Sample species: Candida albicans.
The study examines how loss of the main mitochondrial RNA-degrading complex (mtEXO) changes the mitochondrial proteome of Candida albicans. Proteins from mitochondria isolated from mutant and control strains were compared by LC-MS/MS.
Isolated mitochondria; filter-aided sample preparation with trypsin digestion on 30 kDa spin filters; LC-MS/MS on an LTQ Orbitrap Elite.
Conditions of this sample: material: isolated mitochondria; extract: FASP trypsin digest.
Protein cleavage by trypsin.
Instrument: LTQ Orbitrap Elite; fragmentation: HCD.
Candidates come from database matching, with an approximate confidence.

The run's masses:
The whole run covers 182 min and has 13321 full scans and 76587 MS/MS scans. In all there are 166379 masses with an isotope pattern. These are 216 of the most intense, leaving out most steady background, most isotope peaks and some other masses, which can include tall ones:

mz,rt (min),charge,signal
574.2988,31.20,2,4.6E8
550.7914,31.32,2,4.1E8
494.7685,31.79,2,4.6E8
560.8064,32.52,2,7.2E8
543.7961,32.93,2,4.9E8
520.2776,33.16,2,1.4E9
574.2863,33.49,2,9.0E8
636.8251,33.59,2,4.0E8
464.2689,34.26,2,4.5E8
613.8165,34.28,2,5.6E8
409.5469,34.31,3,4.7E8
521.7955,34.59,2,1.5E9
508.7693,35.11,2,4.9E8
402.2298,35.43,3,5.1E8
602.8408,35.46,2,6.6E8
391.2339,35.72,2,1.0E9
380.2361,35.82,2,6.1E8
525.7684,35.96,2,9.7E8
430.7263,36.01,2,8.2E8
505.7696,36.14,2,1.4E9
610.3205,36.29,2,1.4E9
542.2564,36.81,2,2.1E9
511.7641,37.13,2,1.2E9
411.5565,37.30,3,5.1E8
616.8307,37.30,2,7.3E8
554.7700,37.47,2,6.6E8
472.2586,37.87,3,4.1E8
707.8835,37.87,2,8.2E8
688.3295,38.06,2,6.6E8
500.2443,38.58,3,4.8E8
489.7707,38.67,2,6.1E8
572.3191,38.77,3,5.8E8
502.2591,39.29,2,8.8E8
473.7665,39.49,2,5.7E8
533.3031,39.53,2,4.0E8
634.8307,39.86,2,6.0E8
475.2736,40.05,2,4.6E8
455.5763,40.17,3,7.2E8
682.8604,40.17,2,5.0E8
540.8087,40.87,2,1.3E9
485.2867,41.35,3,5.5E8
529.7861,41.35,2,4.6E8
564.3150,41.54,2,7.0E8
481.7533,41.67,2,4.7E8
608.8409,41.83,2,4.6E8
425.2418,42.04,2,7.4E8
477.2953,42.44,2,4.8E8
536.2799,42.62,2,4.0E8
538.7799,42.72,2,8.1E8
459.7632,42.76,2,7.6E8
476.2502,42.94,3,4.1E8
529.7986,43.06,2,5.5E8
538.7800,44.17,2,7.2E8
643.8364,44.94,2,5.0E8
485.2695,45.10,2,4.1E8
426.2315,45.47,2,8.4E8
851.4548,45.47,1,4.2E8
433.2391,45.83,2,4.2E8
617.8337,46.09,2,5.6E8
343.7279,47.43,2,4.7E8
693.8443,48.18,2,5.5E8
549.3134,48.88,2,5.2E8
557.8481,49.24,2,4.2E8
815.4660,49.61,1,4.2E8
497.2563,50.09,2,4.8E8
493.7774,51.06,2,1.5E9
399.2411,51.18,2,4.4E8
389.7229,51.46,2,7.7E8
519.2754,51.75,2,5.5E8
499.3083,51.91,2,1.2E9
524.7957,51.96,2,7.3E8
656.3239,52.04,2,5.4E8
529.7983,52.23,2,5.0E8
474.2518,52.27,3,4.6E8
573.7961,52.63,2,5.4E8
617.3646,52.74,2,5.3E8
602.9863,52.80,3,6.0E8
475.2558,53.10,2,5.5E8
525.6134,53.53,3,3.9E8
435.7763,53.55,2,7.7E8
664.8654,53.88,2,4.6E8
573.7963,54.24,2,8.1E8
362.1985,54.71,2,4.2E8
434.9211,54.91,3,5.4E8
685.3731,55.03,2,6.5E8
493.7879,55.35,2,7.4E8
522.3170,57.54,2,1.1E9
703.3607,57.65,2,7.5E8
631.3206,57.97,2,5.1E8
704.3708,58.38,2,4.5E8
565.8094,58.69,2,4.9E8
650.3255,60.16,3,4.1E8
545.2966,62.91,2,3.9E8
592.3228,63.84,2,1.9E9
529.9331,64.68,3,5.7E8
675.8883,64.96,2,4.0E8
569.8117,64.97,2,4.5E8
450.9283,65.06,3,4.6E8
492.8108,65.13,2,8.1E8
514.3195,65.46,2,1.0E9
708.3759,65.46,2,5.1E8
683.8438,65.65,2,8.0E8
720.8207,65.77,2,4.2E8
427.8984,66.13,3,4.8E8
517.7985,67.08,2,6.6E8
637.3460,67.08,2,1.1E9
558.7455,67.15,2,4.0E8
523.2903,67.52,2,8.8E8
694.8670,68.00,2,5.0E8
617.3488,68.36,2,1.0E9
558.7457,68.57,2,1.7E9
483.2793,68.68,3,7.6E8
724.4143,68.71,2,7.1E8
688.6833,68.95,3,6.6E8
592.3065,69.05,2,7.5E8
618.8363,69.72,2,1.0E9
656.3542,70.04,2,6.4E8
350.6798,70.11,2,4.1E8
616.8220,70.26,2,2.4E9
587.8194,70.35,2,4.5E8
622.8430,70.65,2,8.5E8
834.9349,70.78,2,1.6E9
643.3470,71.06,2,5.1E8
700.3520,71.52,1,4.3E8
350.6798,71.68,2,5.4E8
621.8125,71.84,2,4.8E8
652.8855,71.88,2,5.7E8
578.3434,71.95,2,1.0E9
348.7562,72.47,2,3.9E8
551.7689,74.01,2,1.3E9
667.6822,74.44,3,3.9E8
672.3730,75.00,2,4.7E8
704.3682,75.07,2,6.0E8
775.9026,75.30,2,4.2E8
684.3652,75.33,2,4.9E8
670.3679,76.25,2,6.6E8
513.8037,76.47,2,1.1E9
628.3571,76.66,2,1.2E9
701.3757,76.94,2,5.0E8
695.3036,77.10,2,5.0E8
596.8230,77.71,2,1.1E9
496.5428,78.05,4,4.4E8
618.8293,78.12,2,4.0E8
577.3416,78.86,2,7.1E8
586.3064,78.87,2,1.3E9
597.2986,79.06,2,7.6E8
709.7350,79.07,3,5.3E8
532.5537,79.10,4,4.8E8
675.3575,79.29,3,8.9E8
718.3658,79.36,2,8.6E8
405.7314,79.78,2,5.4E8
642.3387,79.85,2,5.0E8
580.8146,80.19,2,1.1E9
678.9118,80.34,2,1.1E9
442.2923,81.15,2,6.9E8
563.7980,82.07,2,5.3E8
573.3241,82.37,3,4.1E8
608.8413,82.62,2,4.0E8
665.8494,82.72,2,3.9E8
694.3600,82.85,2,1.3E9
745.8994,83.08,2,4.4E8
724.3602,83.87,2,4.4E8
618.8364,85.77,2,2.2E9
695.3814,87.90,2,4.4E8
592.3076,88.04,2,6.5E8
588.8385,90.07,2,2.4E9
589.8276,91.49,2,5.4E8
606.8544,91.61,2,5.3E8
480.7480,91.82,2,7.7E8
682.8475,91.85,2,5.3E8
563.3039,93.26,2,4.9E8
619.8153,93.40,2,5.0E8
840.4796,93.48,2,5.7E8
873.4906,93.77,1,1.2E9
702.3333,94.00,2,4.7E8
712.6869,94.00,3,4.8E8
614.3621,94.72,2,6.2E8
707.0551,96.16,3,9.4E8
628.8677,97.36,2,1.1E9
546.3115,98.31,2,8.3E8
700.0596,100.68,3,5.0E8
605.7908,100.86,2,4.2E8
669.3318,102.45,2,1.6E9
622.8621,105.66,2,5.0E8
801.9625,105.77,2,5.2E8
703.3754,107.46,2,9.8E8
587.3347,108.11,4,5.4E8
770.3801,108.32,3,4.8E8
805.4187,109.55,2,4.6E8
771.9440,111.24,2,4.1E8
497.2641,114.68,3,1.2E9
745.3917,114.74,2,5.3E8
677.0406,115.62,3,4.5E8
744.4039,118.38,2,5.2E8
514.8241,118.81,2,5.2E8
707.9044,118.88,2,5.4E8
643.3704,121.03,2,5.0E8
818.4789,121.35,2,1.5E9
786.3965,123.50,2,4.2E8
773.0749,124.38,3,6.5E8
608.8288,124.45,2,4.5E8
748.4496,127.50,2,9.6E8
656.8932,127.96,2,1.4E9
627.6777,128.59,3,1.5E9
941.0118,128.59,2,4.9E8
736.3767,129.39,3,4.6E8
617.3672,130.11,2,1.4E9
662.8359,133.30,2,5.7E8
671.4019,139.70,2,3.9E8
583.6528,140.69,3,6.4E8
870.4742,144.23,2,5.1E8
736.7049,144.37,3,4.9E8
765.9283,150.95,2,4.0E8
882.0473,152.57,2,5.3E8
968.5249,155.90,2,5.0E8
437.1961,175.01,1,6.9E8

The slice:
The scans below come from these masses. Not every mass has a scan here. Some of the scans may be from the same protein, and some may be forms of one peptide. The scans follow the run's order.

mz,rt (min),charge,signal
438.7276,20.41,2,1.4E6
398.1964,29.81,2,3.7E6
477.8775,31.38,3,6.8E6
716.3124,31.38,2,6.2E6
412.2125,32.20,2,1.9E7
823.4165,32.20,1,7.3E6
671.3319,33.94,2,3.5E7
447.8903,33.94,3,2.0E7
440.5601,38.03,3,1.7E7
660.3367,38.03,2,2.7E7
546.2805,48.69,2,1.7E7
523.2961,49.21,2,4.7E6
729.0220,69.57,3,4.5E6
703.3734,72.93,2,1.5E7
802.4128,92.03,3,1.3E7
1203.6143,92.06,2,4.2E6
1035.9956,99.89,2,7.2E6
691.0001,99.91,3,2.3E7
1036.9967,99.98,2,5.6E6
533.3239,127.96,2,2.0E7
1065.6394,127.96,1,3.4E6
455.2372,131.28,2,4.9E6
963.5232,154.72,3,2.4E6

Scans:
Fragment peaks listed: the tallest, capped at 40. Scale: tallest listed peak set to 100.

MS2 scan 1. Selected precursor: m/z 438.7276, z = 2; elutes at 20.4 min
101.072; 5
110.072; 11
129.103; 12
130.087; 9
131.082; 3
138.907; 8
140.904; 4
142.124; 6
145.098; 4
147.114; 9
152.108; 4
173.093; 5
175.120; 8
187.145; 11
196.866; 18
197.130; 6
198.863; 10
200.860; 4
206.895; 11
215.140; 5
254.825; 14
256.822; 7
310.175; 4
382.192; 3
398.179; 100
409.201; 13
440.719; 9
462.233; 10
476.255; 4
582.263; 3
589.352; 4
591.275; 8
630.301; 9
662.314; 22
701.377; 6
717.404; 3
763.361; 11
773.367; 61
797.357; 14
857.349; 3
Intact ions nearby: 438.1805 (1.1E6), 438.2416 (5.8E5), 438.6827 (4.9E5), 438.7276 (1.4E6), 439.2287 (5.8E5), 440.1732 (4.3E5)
Best hit: LTAEASER [99%]
Interpreted peaks: y1 = 175.120, a2 = 187.145, b2-H2O = 197.130, b2 = 215.140, y4 = 462.233, y5 = 591.275, y6 = 662.314, y7 = 763.361

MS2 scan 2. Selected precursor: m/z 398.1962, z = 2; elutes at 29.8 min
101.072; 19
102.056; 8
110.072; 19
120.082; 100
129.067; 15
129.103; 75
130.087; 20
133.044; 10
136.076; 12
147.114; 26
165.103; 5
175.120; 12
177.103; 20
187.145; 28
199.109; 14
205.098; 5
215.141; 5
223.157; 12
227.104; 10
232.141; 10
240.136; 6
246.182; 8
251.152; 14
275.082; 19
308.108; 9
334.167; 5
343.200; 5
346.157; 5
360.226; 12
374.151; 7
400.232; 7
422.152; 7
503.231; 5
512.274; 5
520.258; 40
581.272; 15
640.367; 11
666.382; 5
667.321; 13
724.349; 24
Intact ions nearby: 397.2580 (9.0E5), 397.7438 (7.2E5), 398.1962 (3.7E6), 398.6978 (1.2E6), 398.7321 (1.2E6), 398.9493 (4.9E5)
Best hit: AGFC(cam)NVK [99%]
Interpreted peaks: a2 = 101.072, imm(F) = 120.082, b2 = 129.067, y1-H2O = 129.103, y1-NH3 = 130.087, imm(C(cam)) = 133.044, y1 = 147.114, internal GF-CO = 177.103, internal GF = 205.098, y2 = 246.182, internal C(cam)N = 275.082, internal FC(cam) = 308.108, y5²⁺ = 334.167, y3-NH3 = 343.200, y3 = 360.226, internal C(cam)NV = 374.151, internal FC(cam)N = 422.152, y4-NH3 = 503.231, y4 = 520.258, y5 = 667.321, y6 = 724.349

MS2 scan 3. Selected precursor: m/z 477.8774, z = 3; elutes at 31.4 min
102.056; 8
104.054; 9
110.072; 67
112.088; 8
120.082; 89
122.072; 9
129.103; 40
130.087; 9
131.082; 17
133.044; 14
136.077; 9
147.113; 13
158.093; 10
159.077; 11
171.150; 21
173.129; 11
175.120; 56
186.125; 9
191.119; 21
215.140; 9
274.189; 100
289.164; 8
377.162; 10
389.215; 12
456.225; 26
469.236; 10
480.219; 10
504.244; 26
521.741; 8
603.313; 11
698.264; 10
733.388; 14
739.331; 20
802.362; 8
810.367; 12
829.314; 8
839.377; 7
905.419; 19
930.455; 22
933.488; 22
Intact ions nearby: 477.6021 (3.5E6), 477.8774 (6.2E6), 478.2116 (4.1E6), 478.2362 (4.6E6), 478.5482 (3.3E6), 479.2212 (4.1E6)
Best hit: ASC(cam)AHGNMVDDVR [99%]
Interpreted peaks: imm(M) = 104.054, imm(H) = 110.072, imm(R-NH3) = 112.088, a2 = 131.082, imm(C(cam)) = 133.044, y1-NH3 = 158.093, b2 = 159.077, y1 = 175.120, y2 = 274.189, y3 = 389.215, y4 = 504.244, y9²⁺ = 521.741, y5 = 603.313, b7 = 698.264, b8 = 829.314, y8 = 905.419

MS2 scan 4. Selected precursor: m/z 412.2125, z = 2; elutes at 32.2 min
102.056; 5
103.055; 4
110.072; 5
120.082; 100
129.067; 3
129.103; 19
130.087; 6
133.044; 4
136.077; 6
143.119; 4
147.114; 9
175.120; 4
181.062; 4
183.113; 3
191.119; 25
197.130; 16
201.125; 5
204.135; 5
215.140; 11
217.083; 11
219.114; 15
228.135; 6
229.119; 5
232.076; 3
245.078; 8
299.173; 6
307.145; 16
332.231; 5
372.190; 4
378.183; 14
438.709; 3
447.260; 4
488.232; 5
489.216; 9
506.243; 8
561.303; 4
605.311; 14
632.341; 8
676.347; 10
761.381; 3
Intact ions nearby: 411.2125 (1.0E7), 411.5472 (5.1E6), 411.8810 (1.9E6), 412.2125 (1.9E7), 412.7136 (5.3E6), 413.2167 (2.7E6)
Best hit: FAVQAC(cam)K [99%]
Interpreted peaks: imm(F) = 120.082, y1-H2O = 129.103, y1-NH3 = 130.087, imm(C(cam)) = 133.044, y1 = 147.114, a2 = 191.119, b2 = 219.114, internal VQ = 228.135, internal AC(cam) = 232.076, internal AVQ = 299.173, y2 = 307.145, y3 = 378.183, y4-H2O = 488.232, y4-NH3 = 489.216, y4 = 506.243, y5 = 605.311, y6 = 676.347

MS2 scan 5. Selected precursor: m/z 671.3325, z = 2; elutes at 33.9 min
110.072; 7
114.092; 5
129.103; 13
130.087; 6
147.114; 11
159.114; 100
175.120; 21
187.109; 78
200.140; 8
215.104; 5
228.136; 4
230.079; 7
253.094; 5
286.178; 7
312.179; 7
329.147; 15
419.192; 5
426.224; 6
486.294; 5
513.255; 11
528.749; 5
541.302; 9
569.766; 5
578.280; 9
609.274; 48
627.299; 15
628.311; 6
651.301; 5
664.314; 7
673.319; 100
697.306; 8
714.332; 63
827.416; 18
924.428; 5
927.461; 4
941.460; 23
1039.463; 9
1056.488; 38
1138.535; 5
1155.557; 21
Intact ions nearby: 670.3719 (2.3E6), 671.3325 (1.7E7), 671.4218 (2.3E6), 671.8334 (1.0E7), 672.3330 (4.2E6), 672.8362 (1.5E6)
Best hit: SVVDNLSNSNHR [99%]
Interpreted peaks: imm(H) = 110.072, a2 = 159.114, y1 = 175.120, b2 = 187.109, internal NL-CO = 200.140, internal VD = 215.104, internal NL = 228.136, internal DN = 230.079, b3 = 286.178, y2 = 312.179, internal VDN = 329.147, y3 = 426.224, y4 = 513.255, y9²⁺ = 528.749, y10-NH3²⁺ = 569.766, y10²⁺ = 578.280, y5 = 627.299, y6-NH3 = 697.306, y6 = 714.332, y7 = 827.416, y8-NH3 = 924.428, y8 = 941.460, y9-NH3 = 1039.463, y9 = 1056.488, y10-NH3 = 1138.535, y10 = 1155.557

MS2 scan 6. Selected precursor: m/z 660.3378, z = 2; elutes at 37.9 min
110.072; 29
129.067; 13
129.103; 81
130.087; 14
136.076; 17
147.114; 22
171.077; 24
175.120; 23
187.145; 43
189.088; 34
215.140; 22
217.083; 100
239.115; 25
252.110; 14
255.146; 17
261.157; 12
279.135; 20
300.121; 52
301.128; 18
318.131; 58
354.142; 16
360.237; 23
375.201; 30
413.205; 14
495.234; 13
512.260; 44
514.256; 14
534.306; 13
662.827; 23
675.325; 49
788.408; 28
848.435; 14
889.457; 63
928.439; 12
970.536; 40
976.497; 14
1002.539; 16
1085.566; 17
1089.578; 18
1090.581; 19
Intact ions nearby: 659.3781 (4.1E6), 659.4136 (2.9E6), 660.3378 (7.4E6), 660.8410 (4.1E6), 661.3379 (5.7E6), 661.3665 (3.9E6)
Best hit: TDTLTIYHNNK [99%]
Interpreted peaks: imm(H) = 110.072, y1-H2O = 129.103, y1-NH3 = 130.087, imm(Y) = 136.076, y1 = 147.114, internal TL-CO = 187.145, a2 = 189.088, internal TL = 215.140, b2 = 217.083, internal HN = 252.110, y2 = 261.157, b3-H2O = 300.121, internal YH = 301.128, b3 = 318.131, y3 = 375.201, b4-H2O = 413.205, y4-NH3 = 495.234, y4 = 512.260, b5-H2O = 514.256, y5 = 675.325, y6 = 788.408, y7 = 889.457, y8 = 1002.539

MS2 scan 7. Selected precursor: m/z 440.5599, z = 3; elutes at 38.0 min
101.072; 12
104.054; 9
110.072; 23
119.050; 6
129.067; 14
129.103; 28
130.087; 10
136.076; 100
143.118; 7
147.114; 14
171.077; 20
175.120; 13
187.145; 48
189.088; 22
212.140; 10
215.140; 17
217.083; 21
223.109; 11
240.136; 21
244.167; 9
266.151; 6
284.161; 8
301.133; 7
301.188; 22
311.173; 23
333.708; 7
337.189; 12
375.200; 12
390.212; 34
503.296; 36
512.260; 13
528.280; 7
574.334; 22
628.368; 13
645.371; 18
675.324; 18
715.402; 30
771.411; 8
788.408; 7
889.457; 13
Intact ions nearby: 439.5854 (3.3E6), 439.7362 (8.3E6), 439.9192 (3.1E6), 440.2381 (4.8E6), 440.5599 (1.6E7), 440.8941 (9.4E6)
The same neutral mass as scan 6, at another charge and at about the same time. Shared peaks include scan 6's b2, y1, y3, y4, y5, y6 and y7.
Best hit: TDTLTIYHNNK [99%]
Interpreted peaks: imm(H) = 110.072, y1-H2O = 129.103, y1-NH3 = 130.087, imm(Y) = 136.076, y1 = 147.114, a2 = 189.088, b2 = 217.083, y3 = 375.200, y4 = 512.260, y5 = 675.324, y6 = 788.408, y7 = 889.457

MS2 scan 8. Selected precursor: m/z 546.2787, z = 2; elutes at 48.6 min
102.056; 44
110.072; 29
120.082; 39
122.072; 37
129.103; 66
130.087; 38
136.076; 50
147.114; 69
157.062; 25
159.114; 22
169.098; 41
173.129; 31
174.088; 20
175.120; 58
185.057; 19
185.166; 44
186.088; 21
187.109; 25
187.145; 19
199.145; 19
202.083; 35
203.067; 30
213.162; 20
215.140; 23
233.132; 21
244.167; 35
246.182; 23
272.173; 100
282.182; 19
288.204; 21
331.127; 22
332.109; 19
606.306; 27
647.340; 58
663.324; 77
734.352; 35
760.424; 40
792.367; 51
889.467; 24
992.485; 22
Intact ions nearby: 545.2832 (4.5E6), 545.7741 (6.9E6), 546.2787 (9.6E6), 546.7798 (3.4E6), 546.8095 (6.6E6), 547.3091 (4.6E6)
Best hit: VSIEGPYGNR [99%]
Interpreted peaks: imm(E) = 102.056, imm(Y) = 136.076, a2 = 159.114, b2-H2O = 169.098, y1 = 175.120, b2 = 187.109, b3-H2O = 282.182, y5 = 606.306, y6 = 663.324, y7 = 792.367, y9 = 992.485
Apparently also in the isolation window: NSEITEELR (2+, m/z 545.77): b2 = 202.083, y2 = 288.204, b3 = 331.127, y5 = 647.340, y6 = 760.424, y7 = 889.467

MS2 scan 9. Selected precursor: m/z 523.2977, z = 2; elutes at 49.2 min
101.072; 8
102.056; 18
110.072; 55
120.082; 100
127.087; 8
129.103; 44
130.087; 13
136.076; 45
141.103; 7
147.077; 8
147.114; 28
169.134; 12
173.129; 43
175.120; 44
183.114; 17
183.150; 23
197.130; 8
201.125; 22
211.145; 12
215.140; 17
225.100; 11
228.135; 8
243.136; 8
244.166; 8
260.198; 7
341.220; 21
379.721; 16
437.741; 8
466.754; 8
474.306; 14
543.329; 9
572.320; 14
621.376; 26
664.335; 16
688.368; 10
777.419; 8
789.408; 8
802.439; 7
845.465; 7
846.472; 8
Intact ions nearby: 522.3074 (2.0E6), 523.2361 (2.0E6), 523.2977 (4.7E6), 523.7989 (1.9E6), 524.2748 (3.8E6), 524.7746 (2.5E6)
Best hit: LSSHFVSIR [99%]
Interpreted peaks: imm(H) = 110.072, imm(F) = 120.082, a2 = 173.129, y1 = 175.120, b2-H2O = 183.114, b2 = 201.125, internal SH = 225.100, y6²⁺ = 379.721, y8²⁺ = 466.754, y4 = 474.306, y5 = 621.376, y7 = 845.465

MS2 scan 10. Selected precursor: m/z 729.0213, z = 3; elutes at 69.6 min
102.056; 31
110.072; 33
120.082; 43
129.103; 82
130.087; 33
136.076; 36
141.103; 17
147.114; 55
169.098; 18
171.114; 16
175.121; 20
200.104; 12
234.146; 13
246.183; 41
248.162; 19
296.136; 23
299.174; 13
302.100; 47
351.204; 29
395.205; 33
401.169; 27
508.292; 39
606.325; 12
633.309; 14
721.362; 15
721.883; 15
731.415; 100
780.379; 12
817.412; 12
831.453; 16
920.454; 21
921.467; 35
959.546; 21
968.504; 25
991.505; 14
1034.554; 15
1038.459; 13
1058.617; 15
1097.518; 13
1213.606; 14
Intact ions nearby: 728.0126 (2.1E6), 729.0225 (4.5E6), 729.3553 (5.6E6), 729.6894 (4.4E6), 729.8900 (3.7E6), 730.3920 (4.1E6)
Best hit: SAHVLPGEEPAENSYNEITK [90%]
Interpreted peaks: imm(E) = 102.056, imm(H) = 110.072, y1-H2O = 129.103, y1-NH3 = 130.087, imm(Y) = 136.076, y1 = 147.114, y2 = 248.162, b3 = 296.136, b4 = 395.205, b5 = 508.292, y11²⁺ = 633.309, b9 = 920.454, y9 = 1097.518

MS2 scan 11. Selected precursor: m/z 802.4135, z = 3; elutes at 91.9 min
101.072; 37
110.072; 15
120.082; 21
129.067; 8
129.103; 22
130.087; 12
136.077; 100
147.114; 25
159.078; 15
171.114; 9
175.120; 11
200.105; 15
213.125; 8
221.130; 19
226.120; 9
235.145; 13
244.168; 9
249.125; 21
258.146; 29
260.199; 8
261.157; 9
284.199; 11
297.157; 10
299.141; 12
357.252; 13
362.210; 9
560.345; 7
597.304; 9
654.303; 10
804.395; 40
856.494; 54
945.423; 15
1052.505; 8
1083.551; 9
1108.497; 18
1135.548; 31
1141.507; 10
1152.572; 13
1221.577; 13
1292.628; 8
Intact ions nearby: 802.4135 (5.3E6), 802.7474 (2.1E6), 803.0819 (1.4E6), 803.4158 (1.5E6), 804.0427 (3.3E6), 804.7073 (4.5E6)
Best hit: GGMTHGLYQYLAQQPAQTAQIK via the M+1 peak [90%]
Interpreted peaks: imm(Q) = 101.072, imm(H) = 110.072, y1-H2O = 129.103, y1-NH3 = 130.087, imm(Y) = 136.077, y1 = 147.114, y2 = 260.199, internal QPA = 297.157, y5 = 560.345, internal PAQTAQ = 597.304, b7 = 654.303, y8 = 856.494, b9 = 945.423, b10 = 1108.497, b11 = 1221.577, b12 = 1292.628

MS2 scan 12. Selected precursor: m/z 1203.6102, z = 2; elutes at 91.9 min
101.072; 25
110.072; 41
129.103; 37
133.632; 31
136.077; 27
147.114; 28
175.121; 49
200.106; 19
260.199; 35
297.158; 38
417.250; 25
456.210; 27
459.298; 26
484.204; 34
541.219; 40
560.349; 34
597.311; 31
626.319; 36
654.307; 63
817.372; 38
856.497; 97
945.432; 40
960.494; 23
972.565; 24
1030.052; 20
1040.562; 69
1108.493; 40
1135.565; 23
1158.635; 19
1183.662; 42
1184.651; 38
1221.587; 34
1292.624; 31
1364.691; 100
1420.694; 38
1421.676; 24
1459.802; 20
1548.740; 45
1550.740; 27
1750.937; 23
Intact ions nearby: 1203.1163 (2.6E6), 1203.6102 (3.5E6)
Best hit: GGMTHGLYQYLAQQPAQTAQIK via the M+2 peak [99%]
Interpreted peaks: imm(Q) = 101.072, imm(H) = 110.072, y1-H2O = 129.103, imm(Y) = 136.077, y1 = 147.114, internal AQ = 200.106, y2 = 260.199, internal QPA = 297.158, a5 = 456.210, y4 = 459.298, b5 = 484.204, b6 = 541.219, y5 = 560.349, b7 = 654.307, b8 = 817.372, y8 = 856.497, b9 = 945.432, b10 = 1108.493, y11 = 1183.662, b11 = 1221.587, b12 = 1292.624, b13 = 1420.694, y13 = 1459.802, b14 = 1548.740, y15 = 1750.937

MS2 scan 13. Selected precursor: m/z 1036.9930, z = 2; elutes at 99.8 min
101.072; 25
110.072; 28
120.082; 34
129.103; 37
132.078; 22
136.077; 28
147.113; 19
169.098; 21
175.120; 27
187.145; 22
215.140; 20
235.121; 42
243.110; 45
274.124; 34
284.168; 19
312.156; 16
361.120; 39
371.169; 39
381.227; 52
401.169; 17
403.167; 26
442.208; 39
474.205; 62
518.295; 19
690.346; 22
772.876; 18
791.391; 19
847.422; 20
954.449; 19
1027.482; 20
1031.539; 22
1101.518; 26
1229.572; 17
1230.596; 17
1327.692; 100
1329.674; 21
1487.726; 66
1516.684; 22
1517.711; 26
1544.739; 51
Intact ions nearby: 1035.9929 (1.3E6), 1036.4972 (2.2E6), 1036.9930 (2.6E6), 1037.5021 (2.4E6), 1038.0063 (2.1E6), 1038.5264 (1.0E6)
Best hit: NQQALGTMAEC(cam)IELMPHK via the M+2 peak [80%]
Interpreted peaks: imm(Q) = 101.072, imm(H) = 110.072, y1-H2O = 129.103, y1 = 147.113, b2 = 243.110, y2 = 284.168, internal AEC(cam) = 361.120, b3 = 371.169, y3 = 381.227, internal EC(cam)I = 403.167, b4 = 442.208, internal AEC(cam)I = 474.205, p-NH3²⁺ = 1027.482, y13 = 1516.684

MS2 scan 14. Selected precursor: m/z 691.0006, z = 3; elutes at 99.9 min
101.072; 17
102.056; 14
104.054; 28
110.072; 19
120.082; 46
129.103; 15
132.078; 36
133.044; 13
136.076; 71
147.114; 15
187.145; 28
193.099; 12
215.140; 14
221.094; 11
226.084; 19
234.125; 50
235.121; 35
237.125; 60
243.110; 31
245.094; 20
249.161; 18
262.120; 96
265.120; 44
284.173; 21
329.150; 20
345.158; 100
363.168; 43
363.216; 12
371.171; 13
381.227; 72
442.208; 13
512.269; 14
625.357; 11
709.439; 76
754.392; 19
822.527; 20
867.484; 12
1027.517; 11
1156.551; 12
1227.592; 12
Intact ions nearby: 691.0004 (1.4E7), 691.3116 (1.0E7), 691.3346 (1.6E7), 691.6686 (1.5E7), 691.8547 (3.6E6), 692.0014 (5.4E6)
Best hit: NQQALGTMAEC(cam)IELMPHK [99%]
Interpreted peaks: imm(Q) = 101.072, imm(E) = 102.056, imm(M) = 104.054, imm(H) = 110.072, y1-H2O = 129.103, imm(C(cam)) = 133.044, y1 = 147.114, b2-NH3 = 226.084, b2 = 243.110, y2 = 284.173, y3-H2O = 363.216, b3 = 371.171, y3 = 381.227, b4 = 442.208, y4 = 512.269, y5 = 625.357, y6 = 754.392, y7 = 867.484, y8 = 1027.517, y9 = 1156.551, y10 = 1227.592

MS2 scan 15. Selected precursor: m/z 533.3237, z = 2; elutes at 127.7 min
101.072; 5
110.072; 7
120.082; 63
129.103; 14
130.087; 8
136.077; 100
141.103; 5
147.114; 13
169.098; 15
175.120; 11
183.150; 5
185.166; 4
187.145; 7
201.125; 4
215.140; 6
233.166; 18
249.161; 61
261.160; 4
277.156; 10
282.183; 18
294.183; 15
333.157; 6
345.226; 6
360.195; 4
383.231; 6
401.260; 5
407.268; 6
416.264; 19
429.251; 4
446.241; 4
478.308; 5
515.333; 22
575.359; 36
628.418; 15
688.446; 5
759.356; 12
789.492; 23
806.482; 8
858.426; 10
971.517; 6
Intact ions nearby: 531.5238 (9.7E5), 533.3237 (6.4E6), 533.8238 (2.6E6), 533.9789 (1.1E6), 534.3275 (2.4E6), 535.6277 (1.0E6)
Best hit: YITLPALFK [99%]
Interpreted peaks: imm(F) = 120.082, y1-H2O = 129.103, y1-NH3 = 130.087, imm(Y) = 136.077, internal PA-CO = 141.103, y1 = 147.114, internal PA = 169.098, internal IT-CO = 187.145, internal IT = 215.140, internal LF-CO = 233.166, a2 = 249.161, internal LF = 261.160, b2 = 277.156, internal LPA = 282.183, y2 = 294.183, b3-H2O = 360.195, internal TLPA = 383.231, y3 = 407.268, internal PALF = 429.251, y4 = 478.308, y5 = 575.359, y6 = 688.446, y7 = 789.492

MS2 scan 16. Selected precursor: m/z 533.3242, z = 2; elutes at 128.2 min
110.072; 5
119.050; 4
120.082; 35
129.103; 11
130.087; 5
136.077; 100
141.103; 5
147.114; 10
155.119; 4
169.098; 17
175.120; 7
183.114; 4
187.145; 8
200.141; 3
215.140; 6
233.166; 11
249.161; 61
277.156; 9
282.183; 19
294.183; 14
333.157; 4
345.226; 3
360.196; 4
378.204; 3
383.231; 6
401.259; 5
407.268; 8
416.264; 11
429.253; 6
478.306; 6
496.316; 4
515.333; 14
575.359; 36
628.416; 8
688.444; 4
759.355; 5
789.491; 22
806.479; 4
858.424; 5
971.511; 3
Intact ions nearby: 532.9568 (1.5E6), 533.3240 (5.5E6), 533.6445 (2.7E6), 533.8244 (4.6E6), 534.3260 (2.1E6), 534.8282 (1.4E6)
Same precursor as scan 15. Recurring here: that scan's b2, y1, y2, y3, y4, y5, y6 and y7.
Best hit: YITLPALFK [99%]
Interpreted peaks: imm(F) = 120.082, y1-H2O = 129.103, y1-NH3 = 130.087, imm(Y) = 136.077, internal PA-CO = 141.103, y1 = 147.114, internal PA = 169.098, internal IT-CO = 187.145, internal IT = 215.140, a2 = 249.161, b2 = 277.156, internal LPA = 282.183, y2 = 294.183, b3-H2O = 360.196, b3 = 378.204, internal TLPA = 383.231, y3 = 407.268, internal PALF = 429.253, y4 = 478.306, y5 = 575.359, y6 = 688.444, y7 = 789.491

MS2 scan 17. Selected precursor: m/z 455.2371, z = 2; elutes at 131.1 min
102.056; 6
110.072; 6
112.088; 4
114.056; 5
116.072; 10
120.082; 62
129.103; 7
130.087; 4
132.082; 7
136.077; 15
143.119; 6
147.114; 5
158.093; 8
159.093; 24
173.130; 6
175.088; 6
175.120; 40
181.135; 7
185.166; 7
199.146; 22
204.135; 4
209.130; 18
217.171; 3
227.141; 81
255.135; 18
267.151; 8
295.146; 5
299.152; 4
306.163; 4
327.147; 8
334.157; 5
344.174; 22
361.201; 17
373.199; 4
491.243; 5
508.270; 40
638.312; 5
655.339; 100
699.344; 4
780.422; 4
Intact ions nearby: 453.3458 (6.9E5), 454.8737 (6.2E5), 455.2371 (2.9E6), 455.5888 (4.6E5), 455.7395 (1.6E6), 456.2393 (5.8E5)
Best hit: unidentified

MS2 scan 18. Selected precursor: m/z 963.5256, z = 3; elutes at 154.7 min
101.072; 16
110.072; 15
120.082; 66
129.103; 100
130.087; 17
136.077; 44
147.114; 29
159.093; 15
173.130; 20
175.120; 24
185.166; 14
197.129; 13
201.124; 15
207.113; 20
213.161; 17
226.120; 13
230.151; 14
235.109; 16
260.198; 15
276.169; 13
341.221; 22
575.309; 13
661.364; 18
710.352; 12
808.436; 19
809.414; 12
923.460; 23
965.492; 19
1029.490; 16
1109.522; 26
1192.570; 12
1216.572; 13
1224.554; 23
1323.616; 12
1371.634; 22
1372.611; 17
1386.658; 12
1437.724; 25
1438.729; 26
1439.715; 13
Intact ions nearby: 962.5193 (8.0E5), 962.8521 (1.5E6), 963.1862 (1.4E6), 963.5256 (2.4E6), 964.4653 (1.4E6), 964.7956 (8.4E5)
Best hit: KNLSFIQFIETKPDFYQIVGEEIK via the M+2 peak [60%]
Interpreted peaks: imm(Q) = 101.072, imm(F) = 120.082, y1-H2O = 129.103, y1-NH3 = 130.087, imm(Y) = 136.077, y1 = 147.114, b2-NH3 = 226.120, y2 = 260.198, internal QIV = 341.221, y5 = 575.309, b11²⁺ = 661.364, y12 = 1437.724, y12 M+1 = 1438.729

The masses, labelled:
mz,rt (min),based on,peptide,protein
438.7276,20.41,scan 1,LTAEASER,CDC46
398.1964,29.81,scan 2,AGFC(cam)NVK,FRE10
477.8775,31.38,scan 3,ASC(cam)AHGNMVDDVR,FRE10
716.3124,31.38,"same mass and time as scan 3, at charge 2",ASC(cam)AHGNMVDDVR,FRE10
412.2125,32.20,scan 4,FAVQAC(cam)K,FRE10
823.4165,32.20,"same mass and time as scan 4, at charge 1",FAVQAC(cam)K,FRE10
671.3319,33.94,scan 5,SVVDNLSNSNHR,FRE10
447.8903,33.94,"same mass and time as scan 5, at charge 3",SVVDNLSNSNHR,FRE10
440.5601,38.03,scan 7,TDTLTIYHNNK,FRE10
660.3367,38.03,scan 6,TDTLTIYHNNK,FRE10
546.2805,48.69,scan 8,VSIEGPYGNR,FRE10
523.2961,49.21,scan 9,LSSHFVSIR,CDC46
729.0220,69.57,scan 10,SAHVLPGEEPAENSYNEITK,CDC46
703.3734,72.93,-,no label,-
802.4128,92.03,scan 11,GGMTHGLYQYLAQQPAQTAQIK via the M+1 peak,FRE10
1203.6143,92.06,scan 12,GGMTHGLYQYLAQQPAQTAQIK via the M+2 peak,FRE10
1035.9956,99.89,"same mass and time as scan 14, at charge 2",NQQALGTMAEC(cam)IELMPHK,FRE10
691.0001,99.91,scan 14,NQQALGTMAEC(cam)IELMPHK,FRE10
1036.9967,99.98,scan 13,NQQALGTMAEC(cam)IELMPHK via the M+2 peak (uncertain),"FRE10, if the peptide is right"
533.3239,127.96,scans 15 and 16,YITLPALFK,FRE10
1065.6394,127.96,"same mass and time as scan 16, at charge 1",YITLPALFK,FRE10
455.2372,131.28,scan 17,no label,-
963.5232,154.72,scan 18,KNLSFIQFIETKPDFYQIVGEEIK via the M+2 peak (uncertain),"FRE10, if the peptide is right"

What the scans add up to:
- Scans 1, 9 and 10: 3 peptides of DNA replication licensing factor MCM5 (CDC46, Q59P49). These scans cover residues 10-29 and 570-586 of its 728 residues.
- Scans 2, 3, 4, 5, 6, 7, 8, 11, 12, 14, 15 and 16: 9 peptides of ferric-chelate reductase (NADPH) (FRE10, Q59PA1). These scans cover residues 21-38, 55-79, 200-208, 493-524, 671-683 and 685-696 of its 706 residues. Scans 13 and 18 may belong here too.